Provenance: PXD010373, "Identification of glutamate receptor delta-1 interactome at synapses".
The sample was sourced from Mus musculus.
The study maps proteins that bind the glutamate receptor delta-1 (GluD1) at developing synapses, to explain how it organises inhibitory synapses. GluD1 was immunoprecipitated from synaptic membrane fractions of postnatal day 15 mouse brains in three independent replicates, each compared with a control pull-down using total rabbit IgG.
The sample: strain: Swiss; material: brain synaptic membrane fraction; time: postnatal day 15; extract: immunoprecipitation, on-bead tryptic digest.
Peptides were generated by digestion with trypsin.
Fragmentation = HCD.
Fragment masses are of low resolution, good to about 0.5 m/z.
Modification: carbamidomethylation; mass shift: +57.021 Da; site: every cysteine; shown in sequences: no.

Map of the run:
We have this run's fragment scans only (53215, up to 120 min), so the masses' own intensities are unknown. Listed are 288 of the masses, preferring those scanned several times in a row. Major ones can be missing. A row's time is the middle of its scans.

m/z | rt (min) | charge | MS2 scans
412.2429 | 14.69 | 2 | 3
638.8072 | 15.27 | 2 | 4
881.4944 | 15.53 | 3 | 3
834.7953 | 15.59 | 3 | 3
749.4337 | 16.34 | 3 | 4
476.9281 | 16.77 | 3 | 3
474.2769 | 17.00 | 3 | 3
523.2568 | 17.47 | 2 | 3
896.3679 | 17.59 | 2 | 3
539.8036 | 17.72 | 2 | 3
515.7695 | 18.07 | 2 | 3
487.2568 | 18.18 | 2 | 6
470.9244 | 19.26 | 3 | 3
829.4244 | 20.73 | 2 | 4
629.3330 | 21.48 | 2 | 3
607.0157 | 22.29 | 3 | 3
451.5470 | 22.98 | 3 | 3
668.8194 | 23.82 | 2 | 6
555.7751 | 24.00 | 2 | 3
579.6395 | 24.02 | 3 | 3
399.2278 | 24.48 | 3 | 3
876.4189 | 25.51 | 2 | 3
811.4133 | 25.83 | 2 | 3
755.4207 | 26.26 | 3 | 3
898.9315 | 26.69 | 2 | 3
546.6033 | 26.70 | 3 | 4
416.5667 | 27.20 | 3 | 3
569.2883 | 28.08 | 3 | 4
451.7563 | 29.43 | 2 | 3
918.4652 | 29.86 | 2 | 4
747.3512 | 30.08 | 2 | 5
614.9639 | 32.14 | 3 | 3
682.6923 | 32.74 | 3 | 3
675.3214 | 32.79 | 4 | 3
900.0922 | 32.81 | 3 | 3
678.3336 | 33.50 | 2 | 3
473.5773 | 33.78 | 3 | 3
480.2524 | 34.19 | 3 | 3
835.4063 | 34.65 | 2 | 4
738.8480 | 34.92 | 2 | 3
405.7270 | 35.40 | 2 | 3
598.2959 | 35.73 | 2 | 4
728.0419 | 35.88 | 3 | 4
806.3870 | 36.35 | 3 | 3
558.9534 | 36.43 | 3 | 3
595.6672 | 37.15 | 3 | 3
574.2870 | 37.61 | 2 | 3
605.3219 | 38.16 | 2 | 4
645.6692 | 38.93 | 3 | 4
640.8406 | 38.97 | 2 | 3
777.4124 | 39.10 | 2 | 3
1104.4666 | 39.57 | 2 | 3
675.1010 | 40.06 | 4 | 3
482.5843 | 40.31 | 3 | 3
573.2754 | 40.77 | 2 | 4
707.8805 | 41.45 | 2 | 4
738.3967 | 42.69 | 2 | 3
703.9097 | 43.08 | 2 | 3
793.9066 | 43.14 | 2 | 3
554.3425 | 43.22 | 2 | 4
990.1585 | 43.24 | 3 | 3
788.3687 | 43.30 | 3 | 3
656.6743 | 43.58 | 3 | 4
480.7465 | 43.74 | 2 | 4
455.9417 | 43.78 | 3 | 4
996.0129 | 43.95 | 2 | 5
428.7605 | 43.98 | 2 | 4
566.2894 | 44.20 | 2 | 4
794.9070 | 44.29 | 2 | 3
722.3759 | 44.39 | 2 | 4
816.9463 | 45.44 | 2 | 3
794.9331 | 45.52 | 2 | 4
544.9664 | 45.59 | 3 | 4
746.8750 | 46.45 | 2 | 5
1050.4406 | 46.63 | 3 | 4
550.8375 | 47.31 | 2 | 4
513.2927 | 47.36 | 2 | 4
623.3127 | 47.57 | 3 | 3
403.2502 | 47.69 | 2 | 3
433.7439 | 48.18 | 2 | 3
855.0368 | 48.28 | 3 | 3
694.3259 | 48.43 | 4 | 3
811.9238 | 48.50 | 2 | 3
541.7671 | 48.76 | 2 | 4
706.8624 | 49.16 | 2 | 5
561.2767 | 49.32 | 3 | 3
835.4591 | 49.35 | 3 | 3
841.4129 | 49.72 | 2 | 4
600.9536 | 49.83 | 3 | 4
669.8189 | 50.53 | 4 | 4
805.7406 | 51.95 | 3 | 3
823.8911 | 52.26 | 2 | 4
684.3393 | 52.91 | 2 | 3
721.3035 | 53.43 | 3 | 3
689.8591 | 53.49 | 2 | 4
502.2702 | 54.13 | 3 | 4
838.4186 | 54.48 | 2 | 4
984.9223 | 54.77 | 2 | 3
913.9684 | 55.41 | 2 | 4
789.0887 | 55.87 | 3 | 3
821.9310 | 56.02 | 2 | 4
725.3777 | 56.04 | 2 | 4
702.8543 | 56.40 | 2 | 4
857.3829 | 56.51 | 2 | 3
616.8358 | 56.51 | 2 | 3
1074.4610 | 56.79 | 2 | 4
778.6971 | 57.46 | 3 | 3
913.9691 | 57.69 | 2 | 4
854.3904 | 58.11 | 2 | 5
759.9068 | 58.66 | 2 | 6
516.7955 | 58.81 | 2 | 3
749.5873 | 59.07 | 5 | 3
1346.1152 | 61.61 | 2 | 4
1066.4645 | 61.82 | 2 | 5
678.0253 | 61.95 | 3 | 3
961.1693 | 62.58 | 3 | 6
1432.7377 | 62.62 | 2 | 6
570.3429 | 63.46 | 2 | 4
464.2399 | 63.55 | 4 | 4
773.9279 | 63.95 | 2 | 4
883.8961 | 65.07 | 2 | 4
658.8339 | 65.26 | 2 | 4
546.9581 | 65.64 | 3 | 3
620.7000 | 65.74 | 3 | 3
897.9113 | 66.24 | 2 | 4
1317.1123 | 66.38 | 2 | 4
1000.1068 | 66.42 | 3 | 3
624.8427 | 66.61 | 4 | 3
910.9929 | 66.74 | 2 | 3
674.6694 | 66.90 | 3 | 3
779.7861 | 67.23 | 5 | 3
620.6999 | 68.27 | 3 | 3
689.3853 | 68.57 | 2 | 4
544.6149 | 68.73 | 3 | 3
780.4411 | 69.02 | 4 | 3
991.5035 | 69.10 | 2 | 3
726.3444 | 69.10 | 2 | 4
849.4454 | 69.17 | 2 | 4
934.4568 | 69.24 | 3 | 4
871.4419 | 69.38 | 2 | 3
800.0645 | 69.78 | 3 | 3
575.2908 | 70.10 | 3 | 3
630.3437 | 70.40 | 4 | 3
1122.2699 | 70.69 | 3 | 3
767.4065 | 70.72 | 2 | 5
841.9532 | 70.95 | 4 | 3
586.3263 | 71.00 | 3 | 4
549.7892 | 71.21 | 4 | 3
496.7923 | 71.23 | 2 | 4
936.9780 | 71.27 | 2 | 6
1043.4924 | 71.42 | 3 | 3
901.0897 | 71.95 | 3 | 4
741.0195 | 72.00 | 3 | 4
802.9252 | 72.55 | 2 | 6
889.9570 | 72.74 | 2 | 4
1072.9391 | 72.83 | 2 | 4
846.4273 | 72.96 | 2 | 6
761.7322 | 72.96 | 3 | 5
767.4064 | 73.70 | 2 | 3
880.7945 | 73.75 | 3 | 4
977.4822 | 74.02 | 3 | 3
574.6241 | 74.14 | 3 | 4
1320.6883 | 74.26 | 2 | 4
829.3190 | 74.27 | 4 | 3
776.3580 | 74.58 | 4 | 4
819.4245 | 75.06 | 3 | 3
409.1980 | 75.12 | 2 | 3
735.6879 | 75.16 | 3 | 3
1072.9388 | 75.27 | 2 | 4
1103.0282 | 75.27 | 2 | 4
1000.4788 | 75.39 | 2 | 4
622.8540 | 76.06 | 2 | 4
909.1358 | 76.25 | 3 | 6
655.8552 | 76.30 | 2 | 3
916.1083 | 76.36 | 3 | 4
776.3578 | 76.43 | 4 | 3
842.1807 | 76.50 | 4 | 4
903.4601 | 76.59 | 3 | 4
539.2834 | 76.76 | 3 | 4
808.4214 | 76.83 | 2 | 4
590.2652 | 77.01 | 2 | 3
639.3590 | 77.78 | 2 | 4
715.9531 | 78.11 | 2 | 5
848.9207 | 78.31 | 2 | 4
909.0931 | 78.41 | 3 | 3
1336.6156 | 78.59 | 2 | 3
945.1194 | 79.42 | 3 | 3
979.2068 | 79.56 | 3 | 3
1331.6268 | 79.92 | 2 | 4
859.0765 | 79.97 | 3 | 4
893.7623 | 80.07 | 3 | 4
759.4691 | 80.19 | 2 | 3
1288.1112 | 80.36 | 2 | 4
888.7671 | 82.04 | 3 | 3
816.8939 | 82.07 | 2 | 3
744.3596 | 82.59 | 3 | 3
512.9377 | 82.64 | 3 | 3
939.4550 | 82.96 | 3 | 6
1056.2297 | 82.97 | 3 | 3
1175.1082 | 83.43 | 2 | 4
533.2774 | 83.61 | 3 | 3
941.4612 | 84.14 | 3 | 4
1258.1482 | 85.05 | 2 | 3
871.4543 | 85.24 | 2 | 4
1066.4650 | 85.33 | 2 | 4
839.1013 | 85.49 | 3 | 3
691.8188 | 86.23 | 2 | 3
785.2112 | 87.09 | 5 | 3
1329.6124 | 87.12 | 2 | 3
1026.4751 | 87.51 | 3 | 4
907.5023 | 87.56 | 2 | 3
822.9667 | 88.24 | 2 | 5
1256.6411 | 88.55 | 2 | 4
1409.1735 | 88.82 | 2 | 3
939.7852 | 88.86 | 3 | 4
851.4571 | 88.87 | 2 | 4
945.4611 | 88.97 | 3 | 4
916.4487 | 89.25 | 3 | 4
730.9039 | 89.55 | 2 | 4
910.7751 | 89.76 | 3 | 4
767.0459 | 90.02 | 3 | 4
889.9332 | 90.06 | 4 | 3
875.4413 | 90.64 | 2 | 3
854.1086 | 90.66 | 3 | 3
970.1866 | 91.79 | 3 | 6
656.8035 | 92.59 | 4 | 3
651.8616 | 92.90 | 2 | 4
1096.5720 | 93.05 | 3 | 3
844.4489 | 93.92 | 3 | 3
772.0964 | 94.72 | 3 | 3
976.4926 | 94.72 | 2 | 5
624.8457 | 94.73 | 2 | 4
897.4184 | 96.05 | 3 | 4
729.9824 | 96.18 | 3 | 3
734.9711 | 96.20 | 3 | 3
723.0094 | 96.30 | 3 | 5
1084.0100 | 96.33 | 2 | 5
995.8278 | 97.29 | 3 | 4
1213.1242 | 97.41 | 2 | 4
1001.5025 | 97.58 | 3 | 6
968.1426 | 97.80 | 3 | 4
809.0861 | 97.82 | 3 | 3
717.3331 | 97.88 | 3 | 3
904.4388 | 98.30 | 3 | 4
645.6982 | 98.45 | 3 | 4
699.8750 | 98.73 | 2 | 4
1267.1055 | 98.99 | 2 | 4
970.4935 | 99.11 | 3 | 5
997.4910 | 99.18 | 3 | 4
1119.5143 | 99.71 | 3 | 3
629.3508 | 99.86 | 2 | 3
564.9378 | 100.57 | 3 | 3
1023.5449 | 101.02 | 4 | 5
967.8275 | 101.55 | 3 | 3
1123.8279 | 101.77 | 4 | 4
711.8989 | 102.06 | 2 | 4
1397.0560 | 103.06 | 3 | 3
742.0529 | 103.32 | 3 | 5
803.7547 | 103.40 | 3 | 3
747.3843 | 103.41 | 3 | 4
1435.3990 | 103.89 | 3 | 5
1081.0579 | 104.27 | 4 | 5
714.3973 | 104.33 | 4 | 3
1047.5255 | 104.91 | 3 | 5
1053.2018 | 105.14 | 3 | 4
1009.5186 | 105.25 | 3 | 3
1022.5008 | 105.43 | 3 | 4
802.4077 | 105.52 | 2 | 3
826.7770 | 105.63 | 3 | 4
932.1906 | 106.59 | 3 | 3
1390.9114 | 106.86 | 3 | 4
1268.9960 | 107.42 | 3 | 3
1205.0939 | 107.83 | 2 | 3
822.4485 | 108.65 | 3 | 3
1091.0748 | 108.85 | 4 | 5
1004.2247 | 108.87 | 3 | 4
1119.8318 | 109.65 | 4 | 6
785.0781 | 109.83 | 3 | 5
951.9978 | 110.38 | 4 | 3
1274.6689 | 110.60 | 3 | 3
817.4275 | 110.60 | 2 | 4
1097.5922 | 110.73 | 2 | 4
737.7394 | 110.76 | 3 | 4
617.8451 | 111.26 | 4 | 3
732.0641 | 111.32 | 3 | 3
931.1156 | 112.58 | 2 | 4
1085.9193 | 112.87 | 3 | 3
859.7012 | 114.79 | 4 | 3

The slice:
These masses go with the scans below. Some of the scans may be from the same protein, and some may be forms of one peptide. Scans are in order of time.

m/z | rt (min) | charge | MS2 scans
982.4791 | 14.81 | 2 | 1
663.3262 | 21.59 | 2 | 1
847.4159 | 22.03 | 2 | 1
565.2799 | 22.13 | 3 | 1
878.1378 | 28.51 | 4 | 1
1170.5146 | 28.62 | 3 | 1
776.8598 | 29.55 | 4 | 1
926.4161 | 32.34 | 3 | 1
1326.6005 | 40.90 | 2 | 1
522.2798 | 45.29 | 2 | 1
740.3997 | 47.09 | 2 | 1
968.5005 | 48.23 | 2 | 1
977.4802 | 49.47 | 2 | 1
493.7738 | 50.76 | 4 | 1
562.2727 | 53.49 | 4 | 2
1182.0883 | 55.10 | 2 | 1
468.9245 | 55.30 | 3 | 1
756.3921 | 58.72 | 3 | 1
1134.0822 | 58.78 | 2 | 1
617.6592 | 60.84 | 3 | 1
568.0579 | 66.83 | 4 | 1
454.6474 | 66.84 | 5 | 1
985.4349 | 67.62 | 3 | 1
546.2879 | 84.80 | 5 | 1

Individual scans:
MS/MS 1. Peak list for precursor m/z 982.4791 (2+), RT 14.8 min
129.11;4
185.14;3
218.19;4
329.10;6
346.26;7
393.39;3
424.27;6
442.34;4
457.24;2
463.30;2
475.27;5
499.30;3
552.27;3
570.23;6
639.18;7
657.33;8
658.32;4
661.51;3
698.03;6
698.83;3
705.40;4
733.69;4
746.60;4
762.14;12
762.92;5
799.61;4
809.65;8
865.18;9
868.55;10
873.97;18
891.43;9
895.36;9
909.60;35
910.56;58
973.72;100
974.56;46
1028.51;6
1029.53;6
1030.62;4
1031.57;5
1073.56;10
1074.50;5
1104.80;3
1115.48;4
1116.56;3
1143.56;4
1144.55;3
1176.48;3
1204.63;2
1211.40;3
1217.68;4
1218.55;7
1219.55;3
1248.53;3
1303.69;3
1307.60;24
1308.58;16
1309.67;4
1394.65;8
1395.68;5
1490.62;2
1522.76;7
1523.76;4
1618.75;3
Rank 1: GSPSLGASPHHSSTGEEKAK, confident
Protein: Rab11 family-interacting protein 5 (Rab11fip5, Q6ZQ33)
Interpreted peaks:
129.11	y1-H2O
218.19	y2
329.10	b4
346.26	y3
424.27	b5-H2O
442.34	b5
457.24	y4-H2O
475.27	y4
499.30	b6
552.27	b7-H2O
570.23	b7
639.18	b8-H2O
657.33	b8
658.32	b8 13C
698.03	y13++
762.14	y15++
873.97	b18++
891.43	b10
909.60	b19++
910.56	y18++
973.72	p-H2O++
1028.51	b11
1073.56	y10
1074.50	y10 13C
1115.48	b12
1116.56	b12 13C
1303.69	b14
1307.60	y12
1308.58	y12 13C
1394.65	y13
1395.68	y13 13C
1522.76	y15
1523.76	y15 13C

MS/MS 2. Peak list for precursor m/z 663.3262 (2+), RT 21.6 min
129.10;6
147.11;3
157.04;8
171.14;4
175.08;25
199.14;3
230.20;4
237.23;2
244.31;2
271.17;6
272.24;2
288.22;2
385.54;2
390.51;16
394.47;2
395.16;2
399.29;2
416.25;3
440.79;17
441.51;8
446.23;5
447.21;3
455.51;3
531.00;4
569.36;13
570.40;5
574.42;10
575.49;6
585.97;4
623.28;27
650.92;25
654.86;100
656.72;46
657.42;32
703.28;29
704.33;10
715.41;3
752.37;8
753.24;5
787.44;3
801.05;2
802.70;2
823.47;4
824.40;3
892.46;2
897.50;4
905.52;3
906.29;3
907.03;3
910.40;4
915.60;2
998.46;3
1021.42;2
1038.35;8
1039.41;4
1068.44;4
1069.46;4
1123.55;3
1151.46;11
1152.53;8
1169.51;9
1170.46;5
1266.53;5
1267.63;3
Rank 1: RTYSDEASQLR, confident
Protein: Rab11 family-interacting protein 5 (Rab11fip5, Q6ZQ33)
Interpreted peaks:
129.10	a1
157.04	y1-H2O
175.08	y1
230.20	a2
271.17	y2-NH3
288.22	y2
399.29	y3-NH3
416.25	y3
574.42	y5
623.28	b5
703.28	y6
704.33	y6 13C
752.37	b6
823.47	b7
892.46	b8-H2O
905.52	y8
910.40	b8
1021.42	b9-NH3
1038.35	b9
1039.41	b9 13C
1068.44	y9
1123.55	a10
1151.46	b10
1169.51	y10
1170.46	y10 13C

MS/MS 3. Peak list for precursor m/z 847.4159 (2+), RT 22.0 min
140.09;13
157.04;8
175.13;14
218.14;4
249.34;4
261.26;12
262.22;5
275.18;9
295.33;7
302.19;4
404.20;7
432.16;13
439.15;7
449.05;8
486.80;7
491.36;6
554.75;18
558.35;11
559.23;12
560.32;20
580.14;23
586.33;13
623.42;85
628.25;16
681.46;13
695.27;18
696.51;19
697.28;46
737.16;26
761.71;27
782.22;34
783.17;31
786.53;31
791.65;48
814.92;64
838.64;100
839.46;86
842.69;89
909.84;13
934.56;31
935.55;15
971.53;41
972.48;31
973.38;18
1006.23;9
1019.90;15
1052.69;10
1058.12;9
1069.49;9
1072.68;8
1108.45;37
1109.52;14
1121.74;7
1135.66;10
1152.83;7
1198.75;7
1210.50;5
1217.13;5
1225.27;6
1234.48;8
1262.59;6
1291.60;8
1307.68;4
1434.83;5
Rank 1: MGLFHHHHHQGLSR, confident
Protein: Rab11 family-interacting protein 5 (Rab11fip5, Q6ZQ33)
Interpreted peaks:
157.04	y1-H2O
175.13	y1
302.19	b3
432.16	y4
449.05	b4
554.75	y9++
558.35	a5
560.32	y5
586.33	b5
623.42	y10++
695.27	a6
697.28	y6
782.22	y13++
838.64	p-H2O++
971.53	y8
972.48	y8 13C
1108.45	y9
1109.52	y9 13C
1234.48	a10
1262.59	b10
1291.60	a11

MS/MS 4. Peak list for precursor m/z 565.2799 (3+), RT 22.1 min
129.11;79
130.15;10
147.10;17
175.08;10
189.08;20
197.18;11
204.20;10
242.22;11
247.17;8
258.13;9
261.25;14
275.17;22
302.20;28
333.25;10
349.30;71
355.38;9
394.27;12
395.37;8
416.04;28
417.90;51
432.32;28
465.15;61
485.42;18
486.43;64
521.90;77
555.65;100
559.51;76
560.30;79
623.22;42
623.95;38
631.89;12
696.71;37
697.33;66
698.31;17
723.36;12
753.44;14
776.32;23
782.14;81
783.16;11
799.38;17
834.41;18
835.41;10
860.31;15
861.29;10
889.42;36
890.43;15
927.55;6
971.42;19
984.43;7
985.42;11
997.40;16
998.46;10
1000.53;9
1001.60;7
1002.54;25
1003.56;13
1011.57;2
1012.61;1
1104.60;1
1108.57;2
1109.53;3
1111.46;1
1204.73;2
Same neutral mass as scan 3, in a different charge state and at about the same time. Recurring here: that scan's y1, y4, y5, y6, y8, y9, y10++ and y13++.
Rank 1: MGLFHHHHHQGLSR, confident
Protein: Rab11 family-interacting protein 5 (Rab11fip5, Q6ZQ33)
Interpreted peaks:
175.08	y1
189.08	b2
302.20	b3
333.25	b8+++
349.30	y6++
417.90	y7++
432.32	y4
465.15	y11+++
486.43	y8++
521.90	y13+++
559.51	p-H2O+++
560.30	y5
623.22	y10++
631.89	b10++
696.71	y11++
697.33	y6
698.31	y6 13C
723.36	b6
753.44	y12++
782.14	y13++
834.41	y7
835.41	y7 13C
860.31	b7
861.29	b7 13C
971.42	y8
997.40	b8
998.46	b8 13C
1108.57	y9

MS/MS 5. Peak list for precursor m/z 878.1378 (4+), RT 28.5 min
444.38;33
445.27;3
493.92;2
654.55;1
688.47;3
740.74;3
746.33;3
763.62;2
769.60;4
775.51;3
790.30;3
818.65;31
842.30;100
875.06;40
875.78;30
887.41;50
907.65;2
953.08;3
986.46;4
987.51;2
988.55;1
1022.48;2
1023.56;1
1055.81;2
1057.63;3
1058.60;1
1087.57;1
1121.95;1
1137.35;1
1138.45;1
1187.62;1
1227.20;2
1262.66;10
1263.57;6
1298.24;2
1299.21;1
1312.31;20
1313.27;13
Rank 1: SSEEGSRSSDDSWGRGSHGTSSSEAVPGQEELSK, probable
Protein: Rab11 family-interacting protein 5 (Rab11fip5, Q6ZQ33)
Interpreted peaks:
444.38	y8++
688.47	b20+++
746.33	b22+++
790.30	y7
818.65	b24+++
842.30	b25+++
875.06	b26+++
875.78	b17-NH3++ or b17-H2O++
887.41	y8
953.08	b18++
986.46	y9
987.51	y9 13C
1057.63	y10
1058.60	y10 13C
1227.20	b24++
1262.66	b25++
1312.31	b26++

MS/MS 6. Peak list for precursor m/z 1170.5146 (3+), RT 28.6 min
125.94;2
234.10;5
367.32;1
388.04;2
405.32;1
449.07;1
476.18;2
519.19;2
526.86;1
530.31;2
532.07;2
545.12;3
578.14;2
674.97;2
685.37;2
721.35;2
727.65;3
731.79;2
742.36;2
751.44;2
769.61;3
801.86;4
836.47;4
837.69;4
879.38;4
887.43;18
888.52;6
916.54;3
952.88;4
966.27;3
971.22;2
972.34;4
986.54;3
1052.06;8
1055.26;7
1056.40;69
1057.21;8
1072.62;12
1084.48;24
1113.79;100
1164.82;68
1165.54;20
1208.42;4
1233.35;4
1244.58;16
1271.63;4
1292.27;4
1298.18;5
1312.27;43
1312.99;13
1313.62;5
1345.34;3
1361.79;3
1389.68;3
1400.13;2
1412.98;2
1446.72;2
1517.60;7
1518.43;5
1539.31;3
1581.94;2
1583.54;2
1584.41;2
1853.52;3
Same neutral mass as scan 5, at another charge and at about the same time. Shared peaks include scan 5's b18++, b26++, y8 and y9.
Rank 1: SSEEGSRSSDDSWGRGSHGTSSSEAVPGQEELSK, probable
Protein: Rab11 family-interacting protein 5 (Rab11fip5, Q6ZQ33)
Interpreted peaks:
234.10	y2
476.18	y4
879.38	a9
887.43	y8
888.52	y8 13C
952.88	b18++
986.54	y9
1055.26	b31+++
1164.82	p-H2O+++
1244.58	y24++
1312.27	b26++
1517.60	b30++
1539.31	y30++

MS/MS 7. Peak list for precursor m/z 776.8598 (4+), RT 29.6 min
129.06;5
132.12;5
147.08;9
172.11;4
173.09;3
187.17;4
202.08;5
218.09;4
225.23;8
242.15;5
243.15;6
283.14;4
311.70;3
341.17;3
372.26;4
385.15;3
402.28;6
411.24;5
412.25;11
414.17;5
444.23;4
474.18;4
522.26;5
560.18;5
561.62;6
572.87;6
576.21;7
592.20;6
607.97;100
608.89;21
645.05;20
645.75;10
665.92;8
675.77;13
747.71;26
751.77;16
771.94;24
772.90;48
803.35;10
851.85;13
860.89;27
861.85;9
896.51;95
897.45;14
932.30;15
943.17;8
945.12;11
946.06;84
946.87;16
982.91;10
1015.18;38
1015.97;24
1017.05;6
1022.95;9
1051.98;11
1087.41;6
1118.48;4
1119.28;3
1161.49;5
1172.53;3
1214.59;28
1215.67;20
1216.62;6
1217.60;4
Rank 1: SSDDSWGRGSHGTSSSEAVPGQEELSKQAK, probable
Protein: Rab11 family-interacting protein 5 (Rab11fip5, Q6ZQ33)
Interpreted peaks:
129.06	y1-H2O
147.08	y1
218.09	y2
402.28	y7++
474.18	y4
607.97	y11++
645.05	y19+++
665.92	b13++
803.35	y7
851.85	b17-H2O++
860.89	b17++
896.51	b18++
932.30	y8
946.06	b19++
1022.95	b21++
1172.53	b11
1214.59	y11
1215.67	y11 13C

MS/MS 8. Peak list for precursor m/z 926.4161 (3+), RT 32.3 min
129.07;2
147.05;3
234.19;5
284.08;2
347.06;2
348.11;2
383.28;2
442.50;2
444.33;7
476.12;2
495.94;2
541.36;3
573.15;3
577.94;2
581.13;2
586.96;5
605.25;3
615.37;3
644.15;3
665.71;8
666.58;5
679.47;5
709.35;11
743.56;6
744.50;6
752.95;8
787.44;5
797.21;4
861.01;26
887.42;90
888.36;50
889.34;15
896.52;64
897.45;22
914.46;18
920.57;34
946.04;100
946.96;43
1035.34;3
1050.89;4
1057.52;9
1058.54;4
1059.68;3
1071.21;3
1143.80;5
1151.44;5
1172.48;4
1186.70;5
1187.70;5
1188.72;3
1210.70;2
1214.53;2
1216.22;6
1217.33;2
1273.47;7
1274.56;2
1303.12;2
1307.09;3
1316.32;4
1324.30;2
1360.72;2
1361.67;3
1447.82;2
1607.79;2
Against scan 7, the neutral mass is about 327.18 Da lighter. The peaks in common include that scan's b11, b13++, b17++, b18++ and b19++. Shifted by that mass: that scan's y8 to 605.25 (y5 here), y11 to 887.42 (y8 here).
Rank 1: SSDDSWGRGSHGTSSSEAVPGQEELSK, confident
Protein: Rab11 family-interacting protein 5 (Rab11fip5, Q6ZQ33)
Interpreted peaks:
234.19	y2
586.96	b11++
605.25	y5
615.37	b12++
665.71	b13++
709.35	b14++
752.95	b15++
787.44	b16-H2O++
861.01	b17++
887.42	y8
888.36	y8 13C
896.52	b18++
920.57	p-H2O+++
946.04	b19++
1035.34	b10
1057.52	y10
1058.54	y10 13C
1143.80	y22++
1151.44	b23++
1172.48	b11
1186.70	y11
1216.22	b24++
1273.47	y12
1274.56	y12 13C
1307.09	b26-H2O++
1316.32	b26++
1360.72	y13
1447.82	y14

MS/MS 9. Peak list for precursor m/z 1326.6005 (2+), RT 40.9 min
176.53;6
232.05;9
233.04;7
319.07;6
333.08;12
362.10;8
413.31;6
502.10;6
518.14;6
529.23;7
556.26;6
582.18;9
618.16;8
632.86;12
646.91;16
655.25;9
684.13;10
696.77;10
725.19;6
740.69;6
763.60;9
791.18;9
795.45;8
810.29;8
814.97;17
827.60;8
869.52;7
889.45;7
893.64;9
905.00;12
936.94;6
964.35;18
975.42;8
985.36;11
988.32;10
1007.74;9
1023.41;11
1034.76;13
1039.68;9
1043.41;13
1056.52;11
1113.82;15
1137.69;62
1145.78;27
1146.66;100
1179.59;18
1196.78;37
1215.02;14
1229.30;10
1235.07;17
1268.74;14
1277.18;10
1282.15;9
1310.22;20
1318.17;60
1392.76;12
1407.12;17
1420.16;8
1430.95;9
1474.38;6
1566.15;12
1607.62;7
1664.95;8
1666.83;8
Rank 1: LFTPTNSQVEEEDKEEEENATGR, confident
Protein: Rab11 family-interacting protein 5 (Rab11fip5, Q6ZQ33)
Interpreted peaks:
232.05	y2
333.08	y3
362.10	b3
518.14	y5
646.91	y6
889.45	b8
905.00	y8
988.32	b9
1145.78	y20++
1196.78	y21++
1229.30	b11-NH3
1277.18	y11

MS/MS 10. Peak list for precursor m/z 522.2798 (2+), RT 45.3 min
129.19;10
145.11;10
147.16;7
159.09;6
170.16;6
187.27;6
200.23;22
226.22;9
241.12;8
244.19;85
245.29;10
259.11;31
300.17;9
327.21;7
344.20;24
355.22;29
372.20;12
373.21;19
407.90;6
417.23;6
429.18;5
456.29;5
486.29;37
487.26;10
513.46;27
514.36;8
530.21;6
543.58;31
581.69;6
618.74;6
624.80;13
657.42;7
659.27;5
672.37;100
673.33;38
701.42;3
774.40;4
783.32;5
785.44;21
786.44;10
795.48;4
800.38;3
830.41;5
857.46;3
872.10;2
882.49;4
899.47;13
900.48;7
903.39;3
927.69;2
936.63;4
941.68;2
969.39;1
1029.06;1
Rank 1: GSNIWLEPK, confident
Protein: Rab11 family-interacting protein 5 (Rab11fip5, Q6ZQ33)
Interpreted peaks:
129.19	y1-H2O
145.11	b2
147.16	y1
159.09	imm. W
226.22	y2-H2O
241.12	b3-H2O
244.19	y2
259.11	b3
344.20	a4
355.22	y3-H2O or b4-NH3
372.20	b4
373.21	y3
486.29	y4
487.26	y4 13C
513.46	p-H2O++
530.21	a5
672.37	y5
673.33	y5 13C
783.32	b7-NH3
785.44	y6
786.44	y6 13C
800.38	b7
882.49	y7-NH3
899.47	y7
900.48	y7 13C

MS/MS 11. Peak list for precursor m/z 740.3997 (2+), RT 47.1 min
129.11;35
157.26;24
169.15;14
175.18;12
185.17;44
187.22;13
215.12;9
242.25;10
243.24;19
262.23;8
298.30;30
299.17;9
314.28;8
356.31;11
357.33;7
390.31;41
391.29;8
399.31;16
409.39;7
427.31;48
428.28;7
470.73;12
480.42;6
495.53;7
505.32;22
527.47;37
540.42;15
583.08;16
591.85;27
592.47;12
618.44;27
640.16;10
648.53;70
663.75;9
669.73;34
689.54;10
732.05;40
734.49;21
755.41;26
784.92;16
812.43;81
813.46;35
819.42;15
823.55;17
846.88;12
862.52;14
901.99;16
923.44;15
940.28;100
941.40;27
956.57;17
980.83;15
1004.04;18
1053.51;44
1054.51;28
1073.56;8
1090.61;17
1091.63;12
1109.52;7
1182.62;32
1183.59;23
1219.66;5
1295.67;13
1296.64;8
Rank 1: ALLELQGHLDGASR, confident
Protein: Rab11 family-interacting protein 5 (Rab11fip5, Q6ZQ33)
Interpreted peaks:
157.26	a2
175.18	y1
185.17	b2
262.23	y2
298.30	b3
390.31	y4
391.29	y4 13C
399.31	a4
409.39	b4-H2O
427.31	b4
428.28	b4 13C
470.73	y9++
505.32	y5
527.47	y10++
540.42	b5
591.85	y11++
618.44	y6
648.53	y12++
755.41	y7
812.43	y8
813.46	y8 13C
862.52	b8
923.44	y9-NH3
1053.51	y10
1054.51	y10 13C
1073.56	b10-NH3
1090.61	b10
1091.63	b10 13C
1182.62	y11
1183.59	y11 13C
1295.67	y12
1296.64	y12 13C

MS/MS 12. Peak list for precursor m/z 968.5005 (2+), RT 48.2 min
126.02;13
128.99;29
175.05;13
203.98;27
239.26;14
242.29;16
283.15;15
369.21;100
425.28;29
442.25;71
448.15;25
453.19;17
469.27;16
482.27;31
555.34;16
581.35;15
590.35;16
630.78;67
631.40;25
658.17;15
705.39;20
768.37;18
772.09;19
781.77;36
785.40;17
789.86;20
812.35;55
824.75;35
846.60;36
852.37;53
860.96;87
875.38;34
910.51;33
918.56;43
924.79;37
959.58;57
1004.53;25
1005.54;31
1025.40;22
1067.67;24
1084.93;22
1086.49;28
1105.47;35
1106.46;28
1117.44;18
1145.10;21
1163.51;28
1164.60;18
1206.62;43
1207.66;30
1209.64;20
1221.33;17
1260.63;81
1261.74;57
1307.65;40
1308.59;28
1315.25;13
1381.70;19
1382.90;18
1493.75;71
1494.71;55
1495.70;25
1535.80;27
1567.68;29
Rank 1: SSISGPFPPSSSLHSVPPR, probable
Protein: Rab11 family-interacting protein 5 (Rab11fip5, Q6ZQ33)
Interpreted peaks:
175.05	b2 or y1
369.21	y3
555.34	y5
630.78	y12++
658.17	b7-H2O
781.77	y15++
824.75	y16++
852.37	b9-H2O
924.79	y18++
959.58	p-H2O++
1163.51	y11
1164.60	y11 13C
1260.63	y12
1261.74	y12 13C
1381.70	b14
1382.90	b14 13C
1567.68	b16

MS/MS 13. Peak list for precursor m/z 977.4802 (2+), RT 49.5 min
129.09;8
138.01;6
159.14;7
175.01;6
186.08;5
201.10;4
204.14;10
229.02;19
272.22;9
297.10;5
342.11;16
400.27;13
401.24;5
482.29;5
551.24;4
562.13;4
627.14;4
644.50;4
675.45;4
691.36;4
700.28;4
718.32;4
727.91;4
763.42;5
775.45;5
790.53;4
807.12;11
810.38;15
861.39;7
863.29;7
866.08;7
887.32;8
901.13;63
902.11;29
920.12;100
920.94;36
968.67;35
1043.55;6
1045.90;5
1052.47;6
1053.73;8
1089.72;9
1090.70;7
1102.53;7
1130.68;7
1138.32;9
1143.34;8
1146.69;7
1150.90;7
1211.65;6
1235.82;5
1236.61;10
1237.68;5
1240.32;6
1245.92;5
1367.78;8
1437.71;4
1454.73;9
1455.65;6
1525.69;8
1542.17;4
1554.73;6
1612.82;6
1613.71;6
Rank 1: NNLSASMFDLSMKDKPR, confident
Protein: Rab11 family-interacting protein 5 (Rab11fip5, Q6ZQ33)
Interpreted peaks:
175.01	y1
201.10	a2
229.02	b2
272.22	y2
342.11	b3
400.27	y3
482.29	b5-H2O
700.28	b7-H2O
718.32	b7
727.91	y12++
763.42	y13++
807.12	y14++
861.39	y7
920.12	y16++
968.67	p-H2O++
1089.72	y9
1090.70	y9 13C
1236.61	y10
1237.68	y10 13C
1367.78	y11
1437.71	y12-NH3
1454.73	y12
1455.65	y12 13C
1525.69	y13
1554.73	b14
1612.82	y14
1613.71	y14 13C

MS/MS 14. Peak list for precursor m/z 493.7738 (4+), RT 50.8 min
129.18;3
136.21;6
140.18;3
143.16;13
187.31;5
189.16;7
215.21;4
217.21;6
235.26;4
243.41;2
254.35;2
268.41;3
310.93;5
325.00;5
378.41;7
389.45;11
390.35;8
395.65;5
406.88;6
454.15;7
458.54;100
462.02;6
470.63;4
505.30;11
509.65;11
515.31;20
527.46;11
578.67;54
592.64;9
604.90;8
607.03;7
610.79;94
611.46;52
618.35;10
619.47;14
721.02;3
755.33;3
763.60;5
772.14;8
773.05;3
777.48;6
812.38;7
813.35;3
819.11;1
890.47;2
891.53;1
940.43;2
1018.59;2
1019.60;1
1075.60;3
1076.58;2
Relative to scan 11, the neutral mass is about 492.28 Da heavier. The peaks in common include that scan's y5, y6, y7, y8 and y10++.
Rank 1: AAPPRALLELQGHLDGASR, confident
Protein: Rab11 family-interacting protein 5 (Rab11fip5, Q6ZQ33)
Interpreted peaks:
143.16	b2
378.41	y7++
406.88	y8++
505.30	y5
527.46	y10++
578.67	y16+++
610.79	y17+++
618.35	y6
755.33	y7
812.38	y8
813.35	y8 13C
940.43	y9

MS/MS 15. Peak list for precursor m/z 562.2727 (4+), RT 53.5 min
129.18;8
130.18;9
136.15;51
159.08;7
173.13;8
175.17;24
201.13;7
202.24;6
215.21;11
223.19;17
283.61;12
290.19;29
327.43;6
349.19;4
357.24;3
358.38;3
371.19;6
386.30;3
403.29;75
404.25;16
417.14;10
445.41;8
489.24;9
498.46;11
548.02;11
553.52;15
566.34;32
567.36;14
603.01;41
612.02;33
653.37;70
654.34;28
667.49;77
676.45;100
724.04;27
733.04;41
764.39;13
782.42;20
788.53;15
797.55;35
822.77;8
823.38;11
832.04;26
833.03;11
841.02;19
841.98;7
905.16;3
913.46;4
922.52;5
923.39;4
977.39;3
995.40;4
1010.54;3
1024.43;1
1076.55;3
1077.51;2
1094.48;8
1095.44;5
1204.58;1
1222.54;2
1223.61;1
Rank 1: ELSQRDEHVQELESYIDR, confident
Protein: Rab11 family-interacting protein 5 (Rab11fip5, Q6ZQ33)
Interpreted peaks:
136.15	imm. Y
175.17	y1
215.21	a2
283.61	y4++
290.19	y2
327.43	y5++
386.30	y3-NH3
403.29	y3
404.25	y3 13C
489.24	b12+++ or b8-H2O++
498.46	b8++
548.02	b9++
566.34	y4
567.36	y4 13C
603.01	b10-H2O++
612.02	b10++
653.37	y5
654.34	y5 13C
667.49	b11-H2O++
676.45	b11++
724.04	b12-H2O++
733.04	b12++
764.39	y6-H2O
782.42	y6
788.53	b13-H2O++
797.55	b13++
832.04	b14-H2O++
841.02	b14++
913.46	b15-H2O++
922.52	b15++
977.39	b8-H2O
995.40	b8
1076.55	b9-H2O
1094.48	b9
1095.44	b9 13C
1204.58	b10-H2O
1222.54	b10
1223.61	b10 13C

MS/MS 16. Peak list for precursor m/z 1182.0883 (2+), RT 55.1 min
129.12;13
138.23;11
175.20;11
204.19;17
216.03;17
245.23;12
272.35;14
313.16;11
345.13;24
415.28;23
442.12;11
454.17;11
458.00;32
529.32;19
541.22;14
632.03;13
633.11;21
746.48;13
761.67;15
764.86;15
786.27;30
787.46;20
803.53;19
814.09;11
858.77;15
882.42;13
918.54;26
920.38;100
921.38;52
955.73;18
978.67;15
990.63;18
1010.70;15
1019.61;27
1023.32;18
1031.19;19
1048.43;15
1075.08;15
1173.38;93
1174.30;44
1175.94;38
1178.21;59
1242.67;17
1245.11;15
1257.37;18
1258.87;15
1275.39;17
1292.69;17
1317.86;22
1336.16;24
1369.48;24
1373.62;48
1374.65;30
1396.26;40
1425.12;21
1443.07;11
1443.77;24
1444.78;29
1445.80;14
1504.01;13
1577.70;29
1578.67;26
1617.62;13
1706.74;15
Rank 1: SQELAKEGFGPLSVPSQQSSMR, confident
Protein: Rab11 family-interacting protein 5 (Rab11fip5, Q6ZQ33)
Interpreted peaks:
175.20	y1
216.03	b2
345.13	b3
458.00	b4
529.32	b5
786.27	b7
920.38	y8
921.38	y8 13C
990.63	b9
1019.61	y9 or a10
1173.38	p-H2O++
1373.62	y13
1374.65	y13 13C
1443.77	b14
1577.70	y15
1578.67	y15 13C
1706.74	y16

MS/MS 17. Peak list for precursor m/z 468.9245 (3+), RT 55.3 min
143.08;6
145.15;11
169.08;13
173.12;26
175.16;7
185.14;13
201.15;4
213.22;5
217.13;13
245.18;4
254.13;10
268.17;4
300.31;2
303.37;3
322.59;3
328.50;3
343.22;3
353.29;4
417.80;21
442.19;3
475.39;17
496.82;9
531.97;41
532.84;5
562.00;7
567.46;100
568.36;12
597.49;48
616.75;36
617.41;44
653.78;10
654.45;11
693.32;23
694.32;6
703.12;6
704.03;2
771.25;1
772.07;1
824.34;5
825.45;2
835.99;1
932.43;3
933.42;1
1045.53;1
Rank 1: ATVALDEVFRAGR, confident
Protein: Rab11 family-interacting protein 5 (Rab11fip5, Q6ZQ33)
Interpreted peaks:
145.15	a2
173.12	b2
175.16	y1
254.13	b3-H2O
303.37	y3
343.22	b4
353.29	y6++
417.80	y7++
442.19	y4-NH3
475.39	y8++
531.97	y9++
567.46	y10++
616.75	y11++
932.43	y8-NH3
933.42	y8-NH3 13C

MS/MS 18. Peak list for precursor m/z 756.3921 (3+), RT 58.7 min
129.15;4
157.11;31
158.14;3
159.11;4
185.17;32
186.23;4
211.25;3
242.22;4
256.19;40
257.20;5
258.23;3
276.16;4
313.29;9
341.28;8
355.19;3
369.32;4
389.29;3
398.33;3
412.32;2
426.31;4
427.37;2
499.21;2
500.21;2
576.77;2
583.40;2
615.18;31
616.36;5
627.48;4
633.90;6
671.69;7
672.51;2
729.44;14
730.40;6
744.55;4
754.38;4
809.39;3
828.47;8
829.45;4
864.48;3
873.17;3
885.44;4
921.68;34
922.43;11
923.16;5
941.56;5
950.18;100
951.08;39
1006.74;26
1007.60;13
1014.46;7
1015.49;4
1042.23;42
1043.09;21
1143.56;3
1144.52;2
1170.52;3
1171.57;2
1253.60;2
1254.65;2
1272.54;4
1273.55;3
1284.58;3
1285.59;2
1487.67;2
Rank 1: ALAIGPQESKEEWVNPELEK, confident
Protein: Rab11 family-interacting protein 5 (Rab11fip5, Q6ZQ33)
Interpreted peaks:
129.15	y1-H2O
157.11	a2
159.11	imm. W
185.17	b2
256.19	b3
276.16	y2
341.28	a4
369.32	b4
389.29	y3
398.33	a5
426.31	b5
627.48	b12++
729.44	y6
730.40	y6 13C
744.55	y12++
809.39	y13++
828.47	y7
829.45	y7 13C
873.17	y14++
921.68	y15++
950.18	y16++
1006.74	y17++
1014.46	y8
1015.49	y8 13C
1042.23	y18++
1143.56	y9
1144.52	y9 13C
1253.60	b12
1272.54	y10
1273.55	y10 13C
1487.67	y12

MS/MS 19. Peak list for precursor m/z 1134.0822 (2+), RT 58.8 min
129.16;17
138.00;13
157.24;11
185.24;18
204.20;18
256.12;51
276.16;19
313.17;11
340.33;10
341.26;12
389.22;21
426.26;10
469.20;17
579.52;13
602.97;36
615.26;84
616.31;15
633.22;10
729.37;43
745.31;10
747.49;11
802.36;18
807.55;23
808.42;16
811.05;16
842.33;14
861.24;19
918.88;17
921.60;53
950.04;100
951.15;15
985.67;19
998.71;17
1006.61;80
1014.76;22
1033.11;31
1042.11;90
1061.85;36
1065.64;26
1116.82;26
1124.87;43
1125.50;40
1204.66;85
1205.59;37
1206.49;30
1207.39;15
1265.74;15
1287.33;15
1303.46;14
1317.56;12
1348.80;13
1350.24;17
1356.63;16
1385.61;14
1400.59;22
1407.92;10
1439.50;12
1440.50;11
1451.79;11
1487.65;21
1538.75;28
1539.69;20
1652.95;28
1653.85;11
Same neutral mass as scan 18, at another charge and at about the same time. The peaks in common include that scan's y2, y3, y6, y12, y15++, y16++, y17++ and y18++.
Rank 1: ALAIGPQESKEEWVNPELEK, confident
Protein: Rab11 family-interacting protein 5 (Rab11fip5, Q6ZQ33)
Interpreted peaks:
129.16	y1-H2O
157.24	a2
185.24	b2
256.12	b3
276.16	y2
341.26	a4
389.22	y3
426.26	b5
615.26	y5
616.31	y5 13C
633.22	b7-H2O
729.37	y6
921.60	y15++
950.04	y16++
1006.61	y17++
1033.11	y18-H2O++
1042.11	y18++
1124.87	p-H2O++
1400.59	y11
1439.50	b13
1440.50	b13 13C
1487.65	y12
1538.75	b14
1539.69	b14 13C
1652.95	b15
1653.85	b15 13C

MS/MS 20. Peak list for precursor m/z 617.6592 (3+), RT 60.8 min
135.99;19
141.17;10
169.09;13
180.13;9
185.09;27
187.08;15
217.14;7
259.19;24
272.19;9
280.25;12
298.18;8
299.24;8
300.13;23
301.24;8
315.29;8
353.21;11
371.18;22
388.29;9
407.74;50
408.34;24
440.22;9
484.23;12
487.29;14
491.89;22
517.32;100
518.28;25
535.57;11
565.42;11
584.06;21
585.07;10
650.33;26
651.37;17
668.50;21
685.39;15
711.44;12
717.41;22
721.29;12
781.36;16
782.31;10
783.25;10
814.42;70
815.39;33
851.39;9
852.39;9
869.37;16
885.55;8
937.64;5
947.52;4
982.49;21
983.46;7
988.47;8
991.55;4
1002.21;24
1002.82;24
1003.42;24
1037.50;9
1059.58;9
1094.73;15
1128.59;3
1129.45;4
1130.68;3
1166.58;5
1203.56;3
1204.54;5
Rank 1: ADIALNSPSPAPSLPSASR, confident
Protein: Rab11 family-interacting protein 5 (Rab11fip5, Q6ZQ33)
Interpreted peaks:
169.09	b2-H2O
187.08	b2
259.19	y5++
272.19	a3
300.13	b3
315.29	y3-H2O
353.21	b4-H2O
371.18	b4
407.74	y8++
484.23	b5
491.89	y10++
517.32	y5
518.28	y5 13C
535.57	y11++
584.06	y12++
685.39	b7
717.41	y7
814.42	y8
815.39	y8 13C
851.39	b9-H2O
869.37	b9
885.55	y9
982.49	y10
983.46	y10 13C
1037.50	b11
1166.58	y12
1203.56	b13-H2O
1204.54	b13-NH3

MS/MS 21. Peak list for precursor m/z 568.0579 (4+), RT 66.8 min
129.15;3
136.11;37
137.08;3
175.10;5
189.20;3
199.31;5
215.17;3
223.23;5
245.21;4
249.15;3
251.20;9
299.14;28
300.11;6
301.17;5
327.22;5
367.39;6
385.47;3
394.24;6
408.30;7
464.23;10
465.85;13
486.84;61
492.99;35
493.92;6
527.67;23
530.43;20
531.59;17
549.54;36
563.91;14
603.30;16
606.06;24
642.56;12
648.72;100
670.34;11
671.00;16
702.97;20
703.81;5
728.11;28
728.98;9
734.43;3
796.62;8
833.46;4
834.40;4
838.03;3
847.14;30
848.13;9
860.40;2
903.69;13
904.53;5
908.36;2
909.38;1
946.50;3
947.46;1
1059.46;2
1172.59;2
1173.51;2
Rank 1: YYHLTHDELIGLLLQRER, confident
Protein: Rab11 family-interacting protein 5 (Rab11fip5, Q6ZQ33)
Interpreted peaks:
136.11	imm. Y
175.10	y1
299.14	a2
327.22	b2
464.23	b3
465.85	b7++
492.99	y8++
530.43	b8++
549.54	y9++
563.91	p-H2O++++
606.06	y10++
648.72	y16+++
670.34	y11++
702.97	y17+++
728.11	y12++
838.03	y14-H2O++
847.14	y14++
903.69	y15++
1059.46	b8
1172.59	b9
1173.51	b9 13C

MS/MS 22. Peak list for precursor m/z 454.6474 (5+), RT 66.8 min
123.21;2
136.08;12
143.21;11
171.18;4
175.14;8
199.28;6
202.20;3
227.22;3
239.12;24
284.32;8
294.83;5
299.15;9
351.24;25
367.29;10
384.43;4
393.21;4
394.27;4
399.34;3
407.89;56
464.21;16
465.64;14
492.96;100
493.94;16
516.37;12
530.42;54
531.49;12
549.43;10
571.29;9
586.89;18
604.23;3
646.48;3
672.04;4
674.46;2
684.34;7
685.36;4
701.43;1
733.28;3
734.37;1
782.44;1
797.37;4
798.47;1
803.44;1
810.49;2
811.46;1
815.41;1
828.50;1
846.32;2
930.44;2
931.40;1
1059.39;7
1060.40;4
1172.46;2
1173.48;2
The same neutral mass as scan 21, in a different charge state and at about the same time. The peaks in common include that scan's b3, b7++, b8, b8++, b9, y1, y8++ and y9++.
Rank 1: YYHLTHDELIGLLLQRER, confident
Protein: Rab11 family-interacting protein 5 (Rab11fip5, Q6ZQ33)
Interpreted peaks:
136.08	imm. Y
175.14	y1
294.83	y4++
299.15	a2
351.24	y5++
407.89	y6++
464.21	b3
465.64	b7++
492.96	y8++
530.42	b8++
549.43	y9++
571.29	y4-NH3
586.89	b9++
604.23	b15+++
672.04	b11++
684.34	y5-NH3
685.36	y5-NH3 13C
701.43	y5
815.41	b6
930.44	b7
1059.39	b8
1060.40	b8 13C
1172.46	b9
1173.48	b9 13C

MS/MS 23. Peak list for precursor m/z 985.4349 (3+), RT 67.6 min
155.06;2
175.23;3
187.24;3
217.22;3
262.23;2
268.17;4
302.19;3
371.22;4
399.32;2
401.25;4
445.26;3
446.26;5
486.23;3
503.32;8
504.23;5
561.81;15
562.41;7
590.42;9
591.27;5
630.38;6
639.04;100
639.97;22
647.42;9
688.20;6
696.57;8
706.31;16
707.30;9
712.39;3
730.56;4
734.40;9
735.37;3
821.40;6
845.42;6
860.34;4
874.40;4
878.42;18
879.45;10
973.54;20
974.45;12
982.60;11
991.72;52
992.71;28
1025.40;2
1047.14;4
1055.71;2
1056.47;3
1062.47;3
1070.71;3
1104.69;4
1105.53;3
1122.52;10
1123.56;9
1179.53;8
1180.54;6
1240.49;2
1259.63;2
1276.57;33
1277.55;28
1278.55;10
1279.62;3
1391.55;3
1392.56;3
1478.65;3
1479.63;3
Rank 1: VSVDSELDQPSTSMSDPGPFGSSGSGPSSR, confident
Protein: Rab11 family-interacting protein 5 (Rab11fip5, Q6ZQ33)
Interpreted peaks:
187.24	b2
262.23	y2
268.17	b3-H2O
401.25	b4
446.26	y4
486.23	y5-NH3
503.32	y5
561.81	y12++
590.42	y6
639.04	y14++
647.42	y7
696.57	y15++
712.39	b7-H2O
734.40	y8
735.37	y8 13C
821.40	y9
845.42	b8
860.34	y10-H2O
878.42	y10
879.45	y10 13C
973.54	b9
974.45	b9 13C
982.60	y21-H2O++
991.72	y21++
1025.40	y11
1055.71	y22++
1122.52	y12
1123.56	y12 13C
1179.53	y13
1180.54	y13 13C
1259.63	y14-NH3
1276.57	y14
1391.55	y15
1392.56	y15 13C
1478.65	y16

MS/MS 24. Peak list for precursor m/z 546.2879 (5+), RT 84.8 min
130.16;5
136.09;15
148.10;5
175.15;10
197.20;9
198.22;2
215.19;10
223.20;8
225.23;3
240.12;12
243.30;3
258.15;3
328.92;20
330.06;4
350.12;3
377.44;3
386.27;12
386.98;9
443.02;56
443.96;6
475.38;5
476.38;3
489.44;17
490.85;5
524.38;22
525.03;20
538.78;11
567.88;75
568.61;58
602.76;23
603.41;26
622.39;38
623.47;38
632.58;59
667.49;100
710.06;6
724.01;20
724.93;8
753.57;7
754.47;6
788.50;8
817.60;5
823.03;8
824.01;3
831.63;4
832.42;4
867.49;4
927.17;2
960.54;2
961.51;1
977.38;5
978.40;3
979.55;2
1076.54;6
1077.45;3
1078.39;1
Compared with scan 15, the neutral mass is about 481.34 Da heavier. The peaks in common include scan 15's y1. Shifted by that mass, divided by the ion's charge: that scan's y4++ to 524.38 (y8++ here), y5++ to 567.88 (y9++ here).
Rank 1: ELSQRDEHVQELESYIDRLLVR, confident
Protein: Rab11 family-interacting protein 5 (Rab11fip5, Q6ZQ33)
Interpreted peaks:
136.09	imm. Y
175.15	y1
215.19	a2
225.23	b2-H2O
243.30	b2
328.92	y5++
386.27	y6++
443.02	y7++
524.38	y8++
567.88	y9++
632.58	y10++
667.49	b11-H2O++ or y16+++
724.01	b12-H2O++
788.50	b13-H2O++
817.60	y13++
977.38	b8-H2O
1076.54	b9-H2O

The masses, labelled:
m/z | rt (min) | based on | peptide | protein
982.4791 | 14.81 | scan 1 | GSPSLGASPHHSSTGEEKAK | Rab11fip5
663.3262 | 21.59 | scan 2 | RTYSDEASQLR | Rab11fip5
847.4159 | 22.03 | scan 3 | MGLFHHHHHQGLSR | Rab11fip5
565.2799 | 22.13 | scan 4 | MGLFHHHHHQGLSR | Rab11fip5
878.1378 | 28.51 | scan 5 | SSEEGSRSSDDSWGRGSHGTSSSEAVPGQEELSK | Rab11fip5
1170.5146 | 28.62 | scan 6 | SSEEGSRSSDDSWGRGSHGTSSSEAVPGQEELSK | Rab11fip5
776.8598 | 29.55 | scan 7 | SSDDSWGRGSHGTSSSEAVPGQEELSKQAK | Rab11fip5
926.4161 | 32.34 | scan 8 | SSDDSWGRGSHGTSSSEAVPGQEELSK | Rab11fip5
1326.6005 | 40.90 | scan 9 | LFTPTNSQVEEEDKEEEENATGR | Rab11fip5
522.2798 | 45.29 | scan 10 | GSNIWLEPK | Rab11fip5
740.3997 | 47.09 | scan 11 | ALLELQGHLDGASR | Rab11fip5
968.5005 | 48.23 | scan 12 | SSISGPFPPSSSLHSVPPR | Rab11fip5
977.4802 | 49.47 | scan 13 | NNLSASMFDLSMKDKPR | Rab11fip5
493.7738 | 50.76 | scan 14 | AAPPRALLELQGHLDGASR | Rab11fip5
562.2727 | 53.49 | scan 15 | ELSQRDEHVQELESYIDR | Rab11fip5
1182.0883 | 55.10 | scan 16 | SQELAKEGFGPLSVPSQQSSMR | Rab11fip5
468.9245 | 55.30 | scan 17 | ATVALDEVFRAGR | Rab11fip5
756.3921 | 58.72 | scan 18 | ALAIGPQESKEEWVNPELEK | Rab11fip5
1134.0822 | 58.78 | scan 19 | ALAIGPQESKEEWVNPELEK | Rab11fip5
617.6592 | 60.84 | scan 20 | ADIALNSPSPAPSLPSASR | Rab11fip5
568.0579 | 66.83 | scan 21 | YYHLTHDELIGLLLQRER | Rab11fip5
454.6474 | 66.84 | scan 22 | YYHLTHDELIGLLLQRER | Rab11fip5
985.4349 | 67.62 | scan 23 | VSVDSELDQPSTSMSDPGPFGSSGSGPSSR | Rab11fip5
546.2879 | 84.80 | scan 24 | ELSQRDEHVQELESYIDRLLVR | Rab11fip5

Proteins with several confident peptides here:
- Scans 1, 2, 3, 4, 5, 6, 7, 8, 9, 10, 11, 12, 13, 14, 15, 16, 17, 18, 19, 20, 21, 22, 23 and 24: 20 peptides of Rab11 family-interacting protein 5 (Rab11fip5, Q6ZQ33). These scans cover residues 162-174, 206-222, 339-368, 391-446, 488-501, 514-533, 635-653, 727-765, 919-941, 957-976, 1048-1069 and 1297-1336 of its 1353 residues.